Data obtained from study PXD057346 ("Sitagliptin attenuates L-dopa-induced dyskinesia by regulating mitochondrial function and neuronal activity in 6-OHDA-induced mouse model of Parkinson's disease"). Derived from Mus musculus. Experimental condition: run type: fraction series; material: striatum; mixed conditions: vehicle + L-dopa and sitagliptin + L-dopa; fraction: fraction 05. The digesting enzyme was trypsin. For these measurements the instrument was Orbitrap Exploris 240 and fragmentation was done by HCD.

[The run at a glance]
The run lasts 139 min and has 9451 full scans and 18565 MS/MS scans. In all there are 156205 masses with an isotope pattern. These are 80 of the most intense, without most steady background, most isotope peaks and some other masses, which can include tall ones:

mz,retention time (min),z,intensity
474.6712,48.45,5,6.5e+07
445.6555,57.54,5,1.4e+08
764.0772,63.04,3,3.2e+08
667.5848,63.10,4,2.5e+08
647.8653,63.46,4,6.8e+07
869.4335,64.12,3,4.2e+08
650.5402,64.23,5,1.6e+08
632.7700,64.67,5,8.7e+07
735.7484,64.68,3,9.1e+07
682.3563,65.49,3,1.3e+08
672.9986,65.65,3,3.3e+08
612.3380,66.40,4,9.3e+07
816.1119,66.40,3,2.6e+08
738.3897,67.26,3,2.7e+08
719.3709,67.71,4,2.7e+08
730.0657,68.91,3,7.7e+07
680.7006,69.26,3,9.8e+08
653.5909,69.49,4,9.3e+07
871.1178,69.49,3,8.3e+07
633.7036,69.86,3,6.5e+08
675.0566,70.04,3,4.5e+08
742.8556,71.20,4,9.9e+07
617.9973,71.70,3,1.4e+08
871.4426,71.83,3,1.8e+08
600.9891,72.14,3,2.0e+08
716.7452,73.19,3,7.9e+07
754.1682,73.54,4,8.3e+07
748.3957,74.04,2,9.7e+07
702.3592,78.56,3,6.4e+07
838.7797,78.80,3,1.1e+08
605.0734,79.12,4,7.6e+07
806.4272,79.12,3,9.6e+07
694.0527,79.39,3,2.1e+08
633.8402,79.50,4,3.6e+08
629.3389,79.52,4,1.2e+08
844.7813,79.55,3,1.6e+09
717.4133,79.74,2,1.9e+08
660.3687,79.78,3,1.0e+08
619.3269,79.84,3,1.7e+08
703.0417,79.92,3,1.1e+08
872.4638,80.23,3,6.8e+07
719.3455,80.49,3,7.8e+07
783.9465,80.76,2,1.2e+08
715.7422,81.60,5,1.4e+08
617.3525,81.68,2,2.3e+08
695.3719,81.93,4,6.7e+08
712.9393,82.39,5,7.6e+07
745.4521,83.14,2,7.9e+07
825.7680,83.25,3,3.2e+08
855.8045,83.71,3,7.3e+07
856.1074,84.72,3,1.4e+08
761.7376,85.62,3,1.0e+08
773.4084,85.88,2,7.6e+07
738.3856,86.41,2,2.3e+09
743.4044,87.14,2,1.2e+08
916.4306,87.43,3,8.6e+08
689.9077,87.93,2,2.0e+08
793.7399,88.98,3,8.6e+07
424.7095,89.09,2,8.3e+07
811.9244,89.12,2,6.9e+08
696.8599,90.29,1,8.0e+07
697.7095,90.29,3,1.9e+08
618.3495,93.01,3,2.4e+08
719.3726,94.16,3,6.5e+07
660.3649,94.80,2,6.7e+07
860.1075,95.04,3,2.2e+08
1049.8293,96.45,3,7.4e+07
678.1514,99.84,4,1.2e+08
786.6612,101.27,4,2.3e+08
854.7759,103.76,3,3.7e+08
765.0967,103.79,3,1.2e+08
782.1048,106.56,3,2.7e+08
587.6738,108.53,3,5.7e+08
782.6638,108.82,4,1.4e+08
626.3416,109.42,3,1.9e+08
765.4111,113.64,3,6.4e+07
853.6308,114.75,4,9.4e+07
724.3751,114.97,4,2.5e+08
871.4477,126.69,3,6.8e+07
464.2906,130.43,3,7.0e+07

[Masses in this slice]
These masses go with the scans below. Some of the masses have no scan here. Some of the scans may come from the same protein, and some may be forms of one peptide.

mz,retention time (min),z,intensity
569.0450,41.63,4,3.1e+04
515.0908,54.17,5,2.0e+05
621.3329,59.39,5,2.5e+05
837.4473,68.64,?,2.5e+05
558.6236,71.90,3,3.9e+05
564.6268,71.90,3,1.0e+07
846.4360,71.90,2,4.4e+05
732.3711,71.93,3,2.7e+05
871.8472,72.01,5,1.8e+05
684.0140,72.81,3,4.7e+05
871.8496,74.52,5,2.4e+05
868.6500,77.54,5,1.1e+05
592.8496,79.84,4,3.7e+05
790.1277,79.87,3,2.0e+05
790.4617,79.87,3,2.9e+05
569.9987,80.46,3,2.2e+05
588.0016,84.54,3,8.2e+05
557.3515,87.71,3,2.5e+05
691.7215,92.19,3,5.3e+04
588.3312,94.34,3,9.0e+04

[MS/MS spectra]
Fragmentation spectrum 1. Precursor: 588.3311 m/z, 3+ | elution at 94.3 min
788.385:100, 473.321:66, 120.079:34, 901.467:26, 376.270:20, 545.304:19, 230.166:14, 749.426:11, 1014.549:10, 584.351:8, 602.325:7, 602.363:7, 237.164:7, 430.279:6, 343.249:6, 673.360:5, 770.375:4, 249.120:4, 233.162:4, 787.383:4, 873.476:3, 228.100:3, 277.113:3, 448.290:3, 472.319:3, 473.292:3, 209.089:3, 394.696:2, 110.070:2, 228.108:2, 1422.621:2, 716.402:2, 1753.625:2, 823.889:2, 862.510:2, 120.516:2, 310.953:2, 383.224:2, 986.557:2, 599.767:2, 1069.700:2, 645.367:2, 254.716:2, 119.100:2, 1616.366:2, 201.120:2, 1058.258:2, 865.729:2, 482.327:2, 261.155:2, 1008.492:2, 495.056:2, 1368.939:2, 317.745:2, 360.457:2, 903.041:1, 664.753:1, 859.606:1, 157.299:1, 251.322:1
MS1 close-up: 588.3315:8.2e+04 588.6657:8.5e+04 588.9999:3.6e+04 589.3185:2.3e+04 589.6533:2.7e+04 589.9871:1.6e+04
Assignments: 376.27 = y1 +K[TMT6plex] | 473.32 = y2 +P | 237.16 = y2^2+ | 602.36 = y3 +E | 749.43 = y4 +F | 862.51 = y5 +L | 343.25 = b1 +[TMT6plex]-L | 430.28 = b2 +S | 545.30 = b3 +N[Deamidated] | 602.33 = b4 +G | 673.36 = b5 +A | 788.39 = b6 +D | 901.47 = b7 +I | 1014.55 = b8 +L | 584.35 = y3-18 | 770.38 = b6-18 | 645.37 = a5 | 873.48 = a7 | 986.56 = a8 | 233.16 = internal-LF-28 | 249.12 = internal-FE-28 | 261.16 = internal-LF | 277.11 = internal-FE | 120.08 = Imm-F | 230.17 = whole tag
Top candidate: [TMT6plex]-LSN[Deamidated]GADILFEPK[TMT6plex], probability 99%

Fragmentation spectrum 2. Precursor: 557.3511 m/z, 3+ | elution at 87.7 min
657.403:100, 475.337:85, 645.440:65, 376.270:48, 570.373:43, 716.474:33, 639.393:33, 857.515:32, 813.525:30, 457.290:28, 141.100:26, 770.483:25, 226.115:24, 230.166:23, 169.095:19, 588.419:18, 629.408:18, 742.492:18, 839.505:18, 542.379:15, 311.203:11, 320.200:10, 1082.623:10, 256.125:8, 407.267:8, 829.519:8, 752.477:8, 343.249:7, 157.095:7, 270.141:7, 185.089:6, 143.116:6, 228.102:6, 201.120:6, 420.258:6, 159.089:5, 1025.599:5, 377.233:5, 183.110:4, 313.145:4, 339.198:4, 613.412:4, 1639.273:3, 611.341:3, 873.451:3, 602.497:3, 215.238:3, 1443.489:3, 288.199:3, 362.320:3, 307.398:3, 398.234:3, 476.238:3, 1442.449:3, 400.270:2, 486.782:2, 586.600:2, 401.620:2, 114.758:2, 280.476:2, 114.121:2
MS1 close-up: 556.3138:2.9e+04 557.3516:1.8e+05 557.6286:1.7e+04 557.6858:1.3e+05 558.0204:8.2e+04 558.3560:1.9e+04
Assignments: 376.27 = y1 +K[TMT6plex] | 475.34 = y2 +V | 588.42 = y3 +I | 645.44 = y4 +G | 716.47 = y5 +A | 813.53 = y6 +P | 407.27 = y6^2+ | 343.25 = b1 +[TMT6plex]-L | 400.27 = b2 +G | 457.29 = b3 +G | 570.37 = b4 +L | 657.40 = b5 +S | 770.48 = b6 +I | 857.52 = b7 +S | 1025.60 = b9 +PA | 1082.62 = b10 +G | 639.39 = b5-18 | 752.48 = b6-18 | 839.51 = b7-18 | 542.38 = a4 | 629.41 = a5 | 742.49 = a6 | 829.52 = a7 | 141.10 = internal-PA-28 | 157.10 = internal-SP-28 | 169.10 = internal-PA | 183.11 = internal-LS-18 | 185.09 = internal-SP | 201.12 = internal-LS | 226.12 = internal-PAG | 256.13 = internal-SPA | 313.15 = internal-SPAG | 339.20 = internal-PAGI | 230.17 = whole tag
Top candidate: [TMT6plex]-LGGLSISPAGIVK[TMT6plex], probability 99%

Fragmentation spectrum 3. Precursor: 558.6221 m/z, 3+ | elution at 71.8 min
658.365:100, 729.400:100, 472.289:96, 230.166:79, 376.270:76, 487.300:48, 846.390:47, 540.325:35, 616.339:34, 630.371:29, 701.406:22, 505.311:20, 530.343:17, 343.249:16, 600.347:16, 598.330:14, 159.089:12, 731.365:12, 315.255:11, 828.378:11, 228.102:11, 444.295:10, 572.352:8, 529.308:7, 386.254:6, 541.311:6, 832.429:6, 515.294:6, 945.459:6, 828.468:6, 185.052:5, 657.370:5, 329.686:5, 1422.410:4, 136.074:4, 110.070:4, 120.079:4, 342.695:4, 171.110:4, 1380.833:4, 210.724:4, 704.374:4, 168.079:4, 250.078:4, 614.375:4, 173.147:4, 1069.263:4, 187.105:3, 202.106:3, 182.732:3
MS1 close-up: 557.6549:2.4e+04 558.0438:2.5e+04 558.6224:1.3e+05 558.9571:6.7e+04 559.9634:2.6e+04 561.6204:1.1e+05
Assignments: 376.27 = y1 +K[TMT6plex] | 505.31 = y2 +E | 616.34 = y3 +E[Dehydrated] | 731.37 = y4 +D | 846.39 = y5 +D | 945.46 = y6 +V | 343.25 = b1 +[TMT6plex]-L | 472.29 = b2 +E | 658.37 = b3 +W | 729.40 = b4 +A | 828.47 = b5 +V | 487.30 = y2-18 | 598.33 = y3-18 | 828.38 = y5-18 | 315.26 = a1 | 444.30 = a2 | 630.37 = a3 | 701.41 = a4 | 171.11 = internal-AV | 159.09 = Imm-W | 230.17 = whole tag
Top candidate: [TMT6plex]-LEWAVDDE[Dehydrated]EK[TMT6plex], probability 70% / [TMT6plex]-LEWAVDDEE[Dehydrated]K[TMT6plex], probability 20%

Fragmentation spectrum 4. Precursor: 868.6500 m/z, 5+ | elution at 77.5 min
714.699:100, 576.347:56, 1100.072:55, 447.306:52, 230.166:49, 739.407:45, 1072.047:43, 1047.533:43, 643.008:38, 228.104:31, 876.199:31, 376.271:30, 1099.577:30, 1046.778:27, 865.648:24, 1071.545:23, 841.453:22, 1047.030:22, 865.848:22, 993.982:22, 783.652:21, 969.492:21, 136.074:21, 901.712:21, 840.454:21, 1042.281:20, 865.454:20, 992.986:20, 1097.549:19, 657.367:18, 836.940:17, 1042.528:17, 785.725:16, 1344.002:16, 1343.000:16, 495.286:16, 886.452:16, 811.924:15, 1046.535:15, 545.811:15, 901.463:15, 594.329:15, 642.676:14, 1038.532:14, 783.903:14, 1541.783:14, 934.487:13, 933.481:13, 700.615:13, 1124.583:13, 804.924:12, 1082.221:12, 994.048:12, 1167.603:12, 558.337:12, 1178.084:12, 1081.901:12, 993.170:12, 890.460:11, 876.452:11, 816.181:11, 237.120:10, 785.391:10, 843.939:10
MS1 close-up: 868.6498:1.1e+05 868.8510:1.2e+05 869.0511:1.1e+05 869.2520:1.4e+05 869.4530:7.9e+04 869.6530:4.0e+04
Assignments: 376.27 = y1 +K[TMT6plex] | 447.31 = y2 +A | 576.35 = y3 +E | 739.41 = y4 +Y | 840.45 = y5 +T | 969.49 = y6 +E | 1097.55 = y7 +Q | 1541.78 = y11 | 1099.58 = y15^2+ | 495.29 = b4^2+ | 642.68 = b10^3+ | 1071.55 = b12^2+ +TD | 714.70 = b12^3+ | 785.39 = b14^3+ +PD | 933.48 = b16^3+ +SK[TMT6plex] | 558.34 = y3-18 | 1042.53 = y14-17^2+ | 657.37 = internal-PDSK[TMT6plex] | 136.07 = Imm-Y | 230.17 = whole tag | 785.73 = b14^3+ isotope | 841.45 = y5 isotope | 1072.05 = b12^2+ isotope | 1100.07 = y15^2+ isotope
Top candidate: [TMT6plex]-C[Carbamidomethyl]K[TMT6plex]LEEMGFK[TMT6plex]DTDPDSK[TMT6plex]PFSLQETYEAK[TMT6plex], probability 90%

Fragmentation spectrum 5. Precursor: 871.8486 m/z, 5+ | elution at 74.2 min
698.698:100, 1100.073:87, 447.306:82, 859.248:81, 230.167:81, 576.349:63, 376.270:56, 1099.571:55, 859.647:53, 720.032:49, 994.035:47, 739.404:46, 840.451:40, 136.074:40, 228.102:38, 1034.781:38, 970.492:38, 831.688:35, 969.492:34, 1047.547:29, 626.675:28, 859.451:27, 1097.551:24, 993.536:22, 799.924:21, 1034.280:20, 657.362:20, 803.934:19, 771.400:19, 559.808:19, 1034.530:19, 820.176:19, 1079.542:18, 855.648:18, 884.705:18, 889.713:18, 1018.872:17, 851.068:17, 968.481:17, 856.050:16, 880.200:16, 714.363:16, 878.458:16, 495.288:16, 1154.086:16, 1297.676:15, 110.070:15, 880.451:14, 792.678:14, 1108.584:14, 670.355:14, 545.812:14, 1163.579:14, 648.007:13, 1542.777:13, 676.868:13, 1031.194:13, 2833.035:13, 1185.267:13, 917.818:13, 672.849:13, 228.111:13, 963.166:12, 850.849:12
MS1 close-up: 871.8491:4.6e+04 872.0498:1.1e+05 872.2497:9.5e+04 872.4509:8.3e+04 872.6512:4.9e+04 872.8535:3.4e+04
Against scan 4, this peptide measures about 15.99 Da heavier. The peaks in common include that scan's y1, y2, y3, y4, y5, y6, y7 and y15^2+. Moved by the same mass, divided by the ion's charge: scan 4's b10^3+ to 648.01, b12^2+ to 1079.54, b12^3+ to 720.03.
Assignments: 376.27 = y1 +K[TMT6plex] | 447.31 = y2 +A | 576.35 = y3 +E | 739.40 = y4 +Y | 840.45 = y5 +T | 969.49 = y6 +E | 1097.55 = y7 +Q | 1297.68 = y9 +SL | 771.40 = y11^2+ +PF | 993.54 = y13^2+ +SK[TMT6plex] | 1099.57 = y15^2+ +PD | 495.29 = b4^2+ | 559.81 = b5^2+ +E | 648.01 = b10^3+ | 1079.54 = b12^2+ +TD | 720.03 = b12^3+ | 714.36 = y10-17^2+ | 657.36 = internal-PDSK[TMT6plex] | 136.07 = Imm-Y | 230.17 = whole tag | 970.49 = y6 isotope | 994.04 = y13^2+ isotope | 1100.07 = y15^2+ isotope
Top candidate: [TMT6plex]-C[Carbamidomethyl]K[TMT6plex]LEEM[Oxidation]GFK[TMT6plex]DTDPDSK[TMT6plex]PFSLQETYEAK[TMT6plex], probability 99%

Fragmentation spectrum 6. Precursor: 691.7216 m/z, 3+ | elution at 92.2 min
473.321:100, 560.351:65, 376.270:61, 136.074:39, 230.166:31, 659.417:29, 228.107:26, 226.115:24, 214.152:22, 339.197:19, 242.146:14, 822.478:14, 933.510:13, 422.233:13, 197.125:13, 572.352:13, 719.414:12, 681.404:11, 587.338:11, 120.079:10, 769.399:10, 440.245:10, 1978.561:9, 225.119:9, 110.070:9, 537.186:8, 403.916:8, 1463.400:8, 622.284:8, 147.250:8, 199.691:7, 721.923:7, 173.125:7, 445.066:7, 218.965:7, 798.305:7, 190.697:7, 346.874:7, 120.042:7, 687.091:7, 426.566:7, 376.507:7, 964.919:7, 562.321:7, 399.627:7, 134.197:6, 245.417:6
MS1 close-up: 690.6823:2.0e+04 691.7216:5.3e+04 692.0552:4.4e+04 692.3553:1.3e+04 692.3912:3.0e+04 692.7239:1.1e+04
Assignments: 376.27 = y1 +K[TMT6plex] | 473.32 = y2 +P | 560.35 = y3 +S | 659.42 = y4 +V | 822.48 = y5 +Y | 242.15 = b2 +QL | 339.20 = b3 +P | 933.51 = y6-17 | 225.12 = b2-17 | 562.32 = b5-18 | 214.15 = a2 | 226.12 = internal-PQ | 440.25 = internal-PQLT | 136.07 = Imm-Y | 230.17 = whole tag
Top candidate: QLPQLTSLELQYVSPK[TMT6plex], probability 99%

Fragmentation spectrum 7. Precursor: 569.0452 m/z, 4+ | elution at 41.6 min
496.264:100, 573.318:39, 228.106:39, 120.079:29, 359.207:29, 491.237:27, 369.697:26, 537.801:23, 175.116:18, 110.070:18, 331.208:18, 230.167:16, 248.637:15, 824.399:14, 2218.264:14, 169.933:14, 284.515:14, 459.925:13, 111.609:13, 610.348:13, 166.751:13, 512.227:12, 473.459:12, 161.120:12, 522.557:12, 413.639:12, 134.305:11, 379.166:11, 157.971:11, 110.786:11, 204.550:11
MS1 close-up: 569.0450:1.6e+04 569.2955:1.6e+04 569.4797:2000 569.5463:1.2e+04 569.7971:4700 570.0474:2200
Assignments: 175.12 = y1 +R | 331.21 = y3^2+ +K[TMT6plex]E | 537.80 = y7^2+ | 573.32 = y8^2+ +A | 359.21 = b1 +[TMT6plex]-E | 496.26 = b2 +H | 248.64 = b2^2+ | 369.70 = b4^2+ +LE | 491.24 = b6^2+ +EN | 824.40 = y12-17^2+ | 110.07 = Imm-H | 120.08 = Imm-F | 230.17 = whole tag
Top candidate: [TMT6plex]-EHLEENFAIQGDK[TMT6plex]ER, probability 99%

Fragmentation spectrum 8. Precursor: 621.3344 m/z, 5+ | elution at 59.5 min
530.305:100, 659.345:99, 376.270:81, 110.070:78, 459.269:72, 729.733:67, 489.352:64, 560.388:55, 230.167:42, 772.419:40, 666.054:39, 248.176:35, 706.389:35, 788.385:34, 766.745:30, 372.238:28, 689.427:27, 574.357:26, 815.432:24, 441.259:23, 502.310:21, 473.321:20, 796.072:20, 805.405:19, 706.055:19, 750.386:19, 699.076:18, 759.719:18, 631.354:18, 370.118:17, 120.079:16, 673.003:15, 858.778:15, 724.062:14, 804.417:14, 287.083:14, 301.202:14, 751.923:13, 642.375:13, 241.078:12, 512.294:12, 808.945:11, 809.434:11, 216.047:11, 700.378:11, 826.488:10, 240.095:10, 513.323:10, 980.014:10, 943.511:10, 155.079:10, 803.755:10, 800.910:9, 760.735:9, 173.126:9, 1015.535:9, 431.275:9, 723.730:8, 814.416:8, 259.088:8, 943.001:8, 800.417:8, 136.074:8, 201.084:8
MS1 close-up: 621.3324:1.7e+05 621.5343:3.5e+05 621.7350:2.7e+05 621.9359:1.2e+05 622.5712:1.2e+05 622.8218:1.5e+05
Assignments: 376.27 = y1 +K[TMT6plex] | 489.35 = y2 +L | 560.39 = y3 +A | 689.43 = y4 +E | 826.49 = y5 +H | 751.92 = y10^2+ | 808.95 = y11^2+ +N | 706.06 = y15^3+ | 729.73 = y16^3+ +A | 772.42 = y17^3+ +Q | 815.43 = y18^3+ +E | 301.20 = b1 +[TMT6plex]-A | 372.24 = b2 +A | 459.27 = b3 +S | 530.31 = b4 +A | 659.35 = b5 +E | 788.39 = b6 +E | 673.00 = b16^3+ | 759.72 = b18^3+ +IF | 805.41 = b19^3+ +H | 943.00 = y13-17^2+ | 441.26 = b3-18 | 512.29 = b4-18 | 431.28 = a3 | 502.31 = a4 | 631.35 = a5 | 201.08 = internal-AE | 241.08 = internal-EE-18 | 259.09 = internal-EE | 110.07 = Imm-H | 120.08 = Imm-F | 136.07 = Imm-Y | 230.17 = whole tag | 706.39 = y15^3+ isotope | 943.51 = y13-17^2+ isotope
Top candidate: [TMT6plex]-AASAEEQATIERNPYRIFHEALK[TMT6plex], probability 99%

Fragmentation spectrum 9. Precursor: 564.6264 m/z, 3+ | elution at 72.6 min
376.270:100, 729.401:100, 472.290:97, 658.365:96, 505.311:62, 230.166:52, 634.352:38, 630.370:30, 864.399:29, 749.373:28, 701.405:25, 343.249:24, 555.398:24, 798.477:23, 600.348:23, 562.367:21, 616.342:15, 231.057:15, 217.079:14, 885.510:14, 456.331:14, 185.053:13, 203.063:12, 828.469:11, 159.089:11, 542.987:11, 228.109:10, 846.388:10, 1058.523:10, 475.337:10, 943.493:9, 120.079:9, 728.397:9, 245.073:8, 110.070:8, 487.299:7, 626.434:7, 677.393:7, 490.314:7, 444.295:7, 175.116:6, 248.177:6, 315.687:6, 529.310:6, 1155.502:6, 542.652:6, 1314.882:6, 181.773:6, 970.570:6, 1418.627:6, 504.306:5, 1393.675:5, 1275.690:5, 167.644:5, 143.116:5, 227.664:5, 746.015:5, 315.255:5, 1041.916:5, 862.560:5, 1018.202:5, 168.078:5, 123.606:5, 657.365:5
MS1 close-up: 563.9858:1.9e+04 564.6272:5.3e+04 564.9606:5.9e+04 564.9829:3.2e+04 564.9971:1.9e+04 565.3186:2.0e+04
Assignments: 376.27 = y1 +K[TMT6plex] | 505.31 = y2 +E | 634.35 = y3 +E | 749.37 = y4 +D | 864.40 = y5 +D | 343.25 = b1 +[TMT6plex]-L | 472.29 = b2 +E | 658.37 = b3 +W | 729.40 = b4 +A | 828.47 = b5 +V | 943.49 = b6 +D | 1058.52 = b7 +D | 487.30 = y2-18 | 616.34 = y3-18 | 846.39 = y5-18 | 315.26 = a1 | 444.30 = a2 | 630.37 = a3 | 701.41 = a4 | 203.06 = internal-DD-28 | 217.08 = internal-DE-28 | 231.06 = internal-DD | 245.07 = internal-DE | 159.09 = Imm-W | 230.17 = whole tag
Top candidate: [TMT6plex]-LEWAVDDEEK[TMT6plex], probability 99%

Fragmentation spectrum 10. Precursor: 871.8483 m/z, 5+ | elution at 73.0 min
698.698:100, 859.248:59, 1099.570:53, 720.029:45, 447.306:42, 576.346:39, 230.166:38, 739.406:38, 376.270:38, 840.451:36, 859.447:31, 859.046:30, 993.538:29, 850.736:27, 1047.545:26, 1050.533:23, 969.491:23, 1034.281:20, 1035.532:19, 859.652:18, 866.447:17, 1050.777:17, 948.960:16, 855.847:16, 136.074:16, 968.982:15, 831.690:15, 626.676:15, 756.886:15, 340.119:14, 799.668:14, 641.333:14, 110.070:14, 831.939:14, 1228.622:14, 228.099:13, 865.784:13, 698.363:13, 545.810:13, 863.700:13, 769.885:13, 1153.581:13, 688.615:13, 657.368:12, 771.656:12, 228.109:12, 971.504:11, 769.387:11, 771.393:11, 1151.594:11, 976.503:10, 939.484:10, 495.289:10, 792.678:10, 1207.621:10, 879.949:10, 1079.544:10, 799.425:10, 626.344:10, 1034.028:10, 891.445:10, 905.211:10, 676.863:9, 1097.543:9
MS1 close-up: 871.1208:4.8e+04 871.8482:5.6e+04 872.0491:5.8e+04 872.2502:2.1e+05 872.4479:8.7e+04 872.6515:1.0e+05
Same precursor as scan 5. The peaks in common include that scan's y3, y4, y5, y6, y7, y11^2+, y13^2+ and y15^2+.
Assignments: 376.27 = y1 +K[TMT6plex] | 447.31 = y2 +A | 576.35 = y3 +E | 739.41 = y4 +Y | 840.45 = y5 +T | 969.49 = y6 +E | 1097.54 = y7 +Q | 771.39 = y11^2+ | 993.54 = y13^2+ +SK[TMT6plex] | 1099.57 = y15^2+ +PD | 1207.62 = y17^2+ +TD | 495.29 = b4^2+ | 971.50 = b10^2+ | 1079.54 = b12^2+ +TD | 720.03 = b12^3+ | 859.05 = p-64^5+ | 657.37 = internal-PDSK[TMT6plex] | 136.07 = Imm-Y | 230.17 = whole tag | 859.25 = p-64^5+ isotope | 859.45 = p-64^5+ 2nd isotope | 859.65 = p-64^5+ 3rd isotope
Top candidate: [TMT6plex]-C[Carbamidomethyl]K[TMT6plex]LEEM[Oxidation]GFK[TMT6plex]DTDPDSK[TMT6plex]PFSLQETYEAK[TMT6plex], probability 90%

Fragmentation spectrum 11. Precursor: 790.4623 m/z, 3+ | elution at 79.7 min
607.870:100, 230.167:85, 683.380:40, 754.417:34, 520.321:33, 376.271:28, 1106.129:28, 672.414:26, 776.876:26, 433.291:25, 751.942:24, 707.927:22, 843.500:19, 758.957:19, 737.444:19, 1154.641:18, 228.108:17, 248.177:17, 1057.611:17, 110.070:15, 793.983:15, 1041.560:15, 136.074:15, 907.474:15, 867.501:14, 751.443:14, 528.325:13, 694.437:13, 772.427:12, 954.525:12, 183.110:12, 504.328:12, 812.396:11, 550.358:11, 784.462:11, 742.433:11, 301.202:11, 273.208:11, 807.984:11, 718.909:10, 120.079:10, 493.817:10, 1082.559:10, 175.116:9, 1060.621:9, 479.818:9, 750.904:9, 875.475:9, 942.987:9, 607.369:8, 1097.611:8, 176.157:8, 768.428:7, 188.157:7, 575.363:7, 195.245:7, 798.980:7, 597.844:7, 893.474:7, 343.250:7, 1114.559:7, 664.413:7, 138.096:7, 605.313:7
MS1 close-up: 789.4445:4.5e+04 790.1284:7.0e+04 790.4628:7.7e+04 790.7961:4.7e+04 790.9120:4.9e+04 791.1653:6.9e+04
Assignments: 376.27 = y1 +K[TMT6plex] | 433.29 = y2 +G | 520.32 = y3 +S | 683.38 = y4 +Y | 754.42 = y5 +A | 867.50 = y6 +L | 954.53 = y7 +S | 1041.56 = y8 +S | 1154.64 = y9 +L | 301.20 = b1 +[TMT6plex]-A | 528.33 = b3 +LN | 493.82 = b5^2+ +TK[TMT6plex] | 550.36 = b6^2+ +L | 607.87 = b7^2+ +D | 664.41 = b8^2+ +L | 707.93 = b9^2+ +S | 751.44 = b10^2+ +S | 807.98 = b11^2+ +L | 843.50 = b12^2+ +A | 742.43 = b10-18^2+ | 798.98 = b11-18^2+ | 273.21 = a1 | 136.07 = Imm-Y | 230.17 = whole tag | 751.94 = b10^2+ isotope
Top candidate: [TMT6plex]-ALNTK[TMT6plex]LDLSSLAYSGK[TMT6plex] selected as M+1, probability 99%

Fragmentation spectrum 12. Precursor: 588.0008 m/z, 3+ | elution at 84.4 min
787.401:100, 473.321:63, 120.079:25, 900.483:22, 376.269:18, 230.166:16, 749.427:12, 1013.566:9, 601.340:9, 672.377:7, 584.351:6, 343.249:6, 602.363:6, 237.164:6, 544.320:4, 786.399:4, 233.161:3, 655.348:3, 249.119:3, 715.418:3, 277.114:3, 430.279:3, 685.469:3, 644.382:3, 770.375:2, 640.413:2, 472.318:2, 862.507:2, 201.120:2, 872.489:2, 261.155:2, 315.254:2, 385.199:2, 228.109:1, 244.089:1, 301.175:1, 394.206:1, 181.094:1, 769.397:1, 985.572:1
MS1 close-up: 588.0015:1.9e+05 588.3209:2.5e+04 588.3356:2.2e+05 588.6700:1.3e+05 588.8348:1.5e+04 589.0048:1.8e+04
Relative to scan 1, the neutral mass is about 0.99 Da lighter. Recurring here: that scan's b1, b2, y1, y2, y2^2+, y3, y4 and y5. Shifted by that mass: scan 1's b3 to 544.32, b4 to 601.34, b5 to 672.38, b6 to 787.40, b7 to 900.48.
Assignments: 376.27 = y1 +K[TMT6plex] | 473.32 = y2 +P | 237.16 = y2^2+ | 602.36 = y3 +E | 749.43 = y4 +F | 862.51 = y5 +L | 343.25 = b1 +[TMT6plex]-L | 430.28 = b2 +S | 544.32 = b3 +N | 601.34 = b4 +G | 672.38 = b5 +A | 787.40 = b6 +D | 900.48 = b7 +I | 1013.57 = b8 +L | 584.35 = y3-18 | 655.35 = b5-17 | 769.40 = b6-18 | 770.38 = b6-17 | 315.25 = a1 | 644.38 = a5 | 872.49 = a7 | 985.57 = a8 | 233.16 = internal-LF-28 | 244.09 = internal-GAD | 249.12 = internal-FE-28 | 261.16 = internal-LF | 277.11 = internal-FE | 120.08 = Imm-F | 230.17 = whole tag
Top candidate: [TMT6plex]-LSNGADILFEPK[TMT6plex], probability 99%

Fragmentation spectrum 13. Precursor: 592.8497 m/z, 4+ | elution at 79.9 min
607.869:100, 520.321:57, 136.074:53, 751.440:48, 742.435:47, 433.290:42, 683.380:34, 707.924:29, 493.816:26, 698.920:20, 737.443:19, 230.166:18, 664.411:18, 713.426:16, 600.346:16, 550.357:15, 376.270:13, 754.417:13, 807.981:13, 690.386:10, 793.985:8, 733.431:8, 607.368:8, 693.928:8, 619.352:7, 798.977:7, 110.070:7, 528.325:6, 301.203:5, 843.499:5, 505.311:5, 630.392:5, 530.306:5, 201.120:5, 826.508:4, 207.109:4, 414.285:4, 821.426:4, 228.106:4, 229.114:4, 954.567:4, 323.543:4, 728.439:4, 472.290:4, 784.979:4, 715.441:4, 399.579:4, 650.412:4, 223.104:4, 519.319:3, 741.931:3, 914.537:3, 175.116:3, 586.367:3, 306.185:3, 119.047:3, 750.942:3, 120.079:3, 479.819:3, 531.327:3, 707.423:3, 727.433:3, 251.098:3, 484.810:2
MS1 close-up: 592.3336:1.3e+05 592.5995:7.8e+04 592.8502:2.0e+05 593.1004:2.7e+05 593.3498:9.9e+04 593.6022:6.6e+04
Assignments: 376.27 = y1 +K[TMT6plex] | 433.29 = y2 +G | 520.32 = y3 +S | 683.38 = y4 +Y | 754.42 = y5 +A | 301.20 = b1 +[TMT6plex]-A | 414.29 = b2 +L | 528.33 = b3 +N | 493.82 = b5^2+ +TK[TMT6plex] | 550.36 = b6^2+ +L | 607.87 = b7^2+ +D | 664.41 = b8^2+ +L | 707.92 = b9^2+ +S | 751.44 = b10^2+ +S | 807.98 = b11^2+ +L | 843.50 = b12^2+ +A | 484.81 = b5-18^2+ | 698.92 = b9-18^2+ | 742.44 = b10-18^2+ | 798.98 = b11-18^2+ | 201.12 = internal-LS | 223.10 = internal-YS-28 | 229.11 = internal-LD | 251.10 = internal-YS | 586.37 = internal-K[TMT6plex]LD | 136.07 = Imm-Y | 230.17 = whole tag
Top candidate: [TMT6plex]-ALNTK[TMT6plex]LDLSSLAYSGK[TMT6plex], probability 99%
Further peaks fit a co-eluting peptide: [TMT6plex]-EIQLLQMANEK[TMT6plex] [z=3] - 472.29 = b2 | 505.31 = y2 | 600.35 = b3 | 619.35 = y3 | 690.39 = y4 | 713.43 = b4 | 821.43 = y5 | 826.51 = b5 | 954.57 = b6

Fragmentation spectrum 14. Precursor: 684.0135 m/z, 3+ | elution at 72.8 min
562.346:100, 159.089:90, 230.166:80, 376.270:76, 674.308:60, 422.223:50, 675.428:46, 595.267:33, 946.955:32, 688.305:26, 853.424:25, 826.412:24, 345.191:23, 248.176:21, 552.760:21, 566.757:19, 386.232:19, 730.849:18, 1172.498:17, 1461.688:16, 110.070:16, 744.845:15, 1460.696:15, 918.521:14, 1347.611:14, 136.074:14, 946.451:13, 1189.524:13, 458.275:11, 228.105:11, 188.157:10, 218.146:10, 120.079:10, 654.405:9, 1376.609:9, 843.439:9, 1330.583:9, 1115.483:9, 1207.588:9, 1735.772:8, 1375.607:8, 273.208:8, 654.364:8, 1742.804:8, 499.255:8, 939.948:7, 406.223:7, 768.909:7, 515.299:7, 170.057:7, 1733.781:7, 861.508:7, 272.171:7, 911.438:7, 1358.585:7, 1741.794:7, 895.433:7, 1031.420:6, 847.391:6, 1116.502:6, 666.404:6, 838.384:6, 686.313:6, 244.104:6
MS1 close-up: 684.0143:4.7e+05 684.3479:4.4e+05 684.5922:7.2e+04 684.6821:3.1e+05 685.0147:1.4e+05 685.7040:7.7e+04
Assignments: 376.27 = y1 +K[TMT6plex] | 562.35 = y2 +W | 675.43 = y3 +L | 861.51 = y4 +W | 918.52 = y5 +G | 1207.59 = y7 +C[Carbamidomethyl]E | 853.42 = y12^2+ | 345.19 = b1 +[TMT6plex]-D | 458.28 = b2 +L | 515.30 = b3 +G | 843.44 = b6 +RGD | 422.22 = b6^2+ | 566.76 = b8^2+ +C[Carbamidomethyl]E | 1189.52 = b9 +G | 595.27 = b9^2+ | 1375.61 = b10 +W | 688.31 = b10^2+ | 744.85 = b11^2+ +L | 654.36 = b4-17 | 826.41 = b6-17 | 1115.48 = b8-17 | 1172.50 = b9-17 | 1358.59 = b10-17 | 1347.61 = a10 | 244.10 = internal-GW | 159.09 = Imm-W | 230.17 = whole tag | 1376.61 = b10 isotope
Top candidate: [TMT6plex]-DLGRGDC[Carbamidomethyl]EGWLWK[TMT6plex], probability 99%

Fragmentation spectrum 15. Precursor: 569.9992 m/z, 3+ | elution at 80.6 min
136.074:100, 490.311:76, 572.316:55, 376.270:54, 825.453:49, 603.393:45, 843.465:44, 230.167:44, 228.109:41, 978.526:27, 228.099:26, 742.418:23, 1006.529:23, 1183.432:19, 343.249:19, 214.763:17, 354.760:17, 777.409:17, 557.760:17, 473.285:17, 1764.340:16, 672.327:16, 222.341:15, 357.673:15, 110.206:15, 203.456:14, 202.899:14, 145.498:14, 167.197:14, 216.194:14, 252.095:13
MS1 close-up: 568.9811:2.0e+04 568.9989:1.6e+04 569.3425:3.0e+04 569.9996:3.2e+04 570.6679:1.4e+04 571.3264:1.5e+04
Assignments: 376.27 = y1 +K[TMT6plex] | 490.31 = y2 +N | 603.39 = y3 +I | 343.25 = b1 +[TMT6plex]-L | 572.32 = b4 +GGD | 742.42 = b6 +LG | 843.47 = b7 +T | 1006.53 = b8 +Y | 473.29 = y2-17 | 825.45 = b7-18 | 978.53 = a8 | 136.07 = Imm-Y | 230.17 = whole tag
Top candidate: [TMT6plex]-LGGDLGTYVINK[TMT6plex], probability 99%

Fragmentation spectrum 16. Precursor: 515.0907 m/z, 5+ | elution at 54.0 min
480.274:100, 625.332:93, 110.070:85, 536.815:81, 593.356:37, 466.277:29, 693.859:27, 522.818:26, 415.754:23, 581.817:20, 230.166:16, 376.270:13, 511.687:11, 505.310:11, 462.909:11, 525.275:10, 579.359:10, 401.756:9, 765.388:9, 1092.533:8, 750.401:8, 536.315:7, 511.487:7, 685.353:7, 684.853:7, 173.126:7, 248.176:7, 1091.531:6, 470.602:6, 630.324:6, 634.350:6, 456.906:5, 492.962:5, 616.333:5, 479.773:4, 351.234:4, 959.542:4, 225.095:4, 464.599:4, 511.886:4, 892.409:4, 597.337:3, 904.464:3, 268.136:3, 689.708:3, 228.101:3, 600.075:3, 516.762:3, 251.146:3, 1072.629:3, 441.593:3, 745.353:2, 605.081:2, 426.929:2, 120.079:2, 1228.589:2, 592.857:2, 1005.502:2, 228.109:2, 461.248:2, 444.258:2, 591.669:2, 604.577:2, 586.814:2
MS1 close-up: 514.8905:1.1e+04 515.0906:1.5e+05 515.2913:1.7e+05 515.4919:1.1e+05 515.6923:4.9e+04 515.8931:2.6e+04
Assignments: 376.27 = y1 +K[TMT6plex] | 505.31 = y2 +E | 634.35 = y3 +E | 765.39 = y4 +M | 461.25 = y5^2+ +R | 525.28 = y6^2+ +Q | 581.82 = y7^2+ +I | 625.33 = y8^2+ +S | 693.86 = y9^2+ +H | 462.91 = y9^3+ | 750.40 = y10^2+ +L | 351.23 = b2^2+ +[TMT6plex]-K[TMT6plex]N | 415.75 = b3^2+ +E | 959.54 = b4 +E | 480.27 = b4^2+ | 1072.63 = b5 +L | 536.82 = b5^2+ | 593.36 = b6^2+ +L | 441.59 = b7^3+ +H | 470.60 = b8^3+ +S | 689.71 = b13^3+ | 904.46 = y5-17 | 516.76 = y6-17^2+ | 616.33 = y8-18^2+ | 684.85 = y9-18^2+ | 685.35 = y9-17^2+ | 511.49 = p-18^5+ | 511.69 = p-17^5+ | 225.10 = internal-HS | 251.15 = internal-LH | 110.07 = Imm-H | 230.17 = whole tag | 511.89 = p-17^5+ isotope
Top candidate: [TMT6plex]-K[TMT6plex]NEELLHSIQRMEEK[TMT6plex], probability 99%

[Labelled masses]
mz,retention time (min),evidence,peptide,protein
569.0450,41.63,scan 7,[TMT6plex]-EHLEENFAIQGDK[TMT6plex]ER,Psd3
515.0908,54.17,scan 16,[TMT6plex]-K[TMT6plex]NEELLHSIQRMEEK[TMT6plex],Jakmip1
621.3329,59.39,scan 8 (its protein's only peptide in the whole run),[TMT6plex]-AASAEEQATIERNPYRIFHEALK[TMT6plex],Mrps7 (rests on one peptide)
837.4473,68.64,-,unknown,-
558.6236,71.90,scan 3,[TMT6plex]-LEWAVDDE[Dehydrated]EK[TMT6plex] (site uncertain),Psd3
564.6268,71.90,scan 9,[TMT6plex]-LEWAVDDEEK[TMT6plex],Psd3
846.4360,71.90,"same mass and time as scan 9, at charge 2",[TMT6plex]-LEWAVDDEEK[TMT6plex],Psd3
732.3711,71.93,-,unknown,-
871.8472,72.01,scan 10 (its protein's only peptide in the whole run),[TMT6plex]-C[Carbamidomethyl]K[TMT6plex]LEEM[Oxidation]GFK[TMT6plex]DTDPDSK[TMT6plex]PFSLQETYEAK[TMT6plex],Septin6 (or a close relative) (rests on one peptide)
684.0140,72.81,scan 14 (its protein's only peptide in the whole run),[TMT6plex]-DLGRGDC[Carbamidomethyl]EGWLWK[TMT6plex],Cnksr2 (rests on one peptide)
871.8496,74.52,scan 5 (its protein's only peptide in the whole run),[TMT6plex]-C[Carbamidomethyl]K[TMT6plex]LEEM[Oxidation]GFK[TMT6plex]DTDPDSK[TMT6plex]PFSLQETYEAK[TMT6plex],Septin6 (or a close relative) (rests on one peptide)
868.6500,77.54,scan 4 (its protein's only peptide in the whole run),[TMT6plex]-C[Carbamidomethyl]K[TMT6plex]LEEMGFK[TMT6plex]DTDPDSK[TMT6plex]PFSLQETYEAK[TMT6plex],Septin6 (or a close relative) (rests on one peptide)
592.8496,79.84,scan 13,[TMT6plex]-ALNTK[TMT6plex]LDLSSLAYSGK[TMT6plex],Fxn
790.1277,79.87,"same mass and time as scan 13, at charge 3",[TMT6plex]-ALNTK[TMT6plex]LDLSSLAYSGK[TMT6plex],Fxn
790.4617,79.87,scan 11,[TMT6plex]-ALNTK[TMT6plex]LDLSSLAYSGK[TMT6plex] selected as M+1,Fxn
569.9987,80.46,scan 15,[TMT6plex]-LGGDLGTYVINK[TMT6plex],Fxn
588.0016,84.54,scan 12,[TMT6plex]-LSNGADILFEPK[TMT6plex],Jakmip1
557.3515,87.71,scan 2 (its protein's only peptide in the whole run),[TMT6plex]-LGGLSISPAGIVK[TMT6plex],Hdac11 (rests on one peptide)
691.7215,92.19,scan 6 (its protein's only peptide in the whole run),QLPQLTSLELQYVSPK[TMT6plex],Mtor (rests on one peptide)
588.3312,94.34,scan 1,[TMT6plex]-LSN[Deamidated]GADILFEPK[TMT6plex],Jakmip1

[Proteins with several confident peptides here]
- Scans 1, 12 and 16: 2 peptides of Janus kinase and microtubule-interacting protein 1 (Jakmip1, Q8BVL9). These scans cover residues 342-356 and 611-622 of its 626 residues.
- Scans 3, 7 and 9: 2 peptides of PH and SEC7 domain-containing protein 3 (Psd3, Q2PFD7). These scans cover residues 385-399 and 725-734 of its 1037 residues.
- Scans 11, 13 and 15: 2 peptides of Frataxin, mitochondrial (Fxn, O35943). These scans cover residues 133-144 and 190-205 of its 207 residues.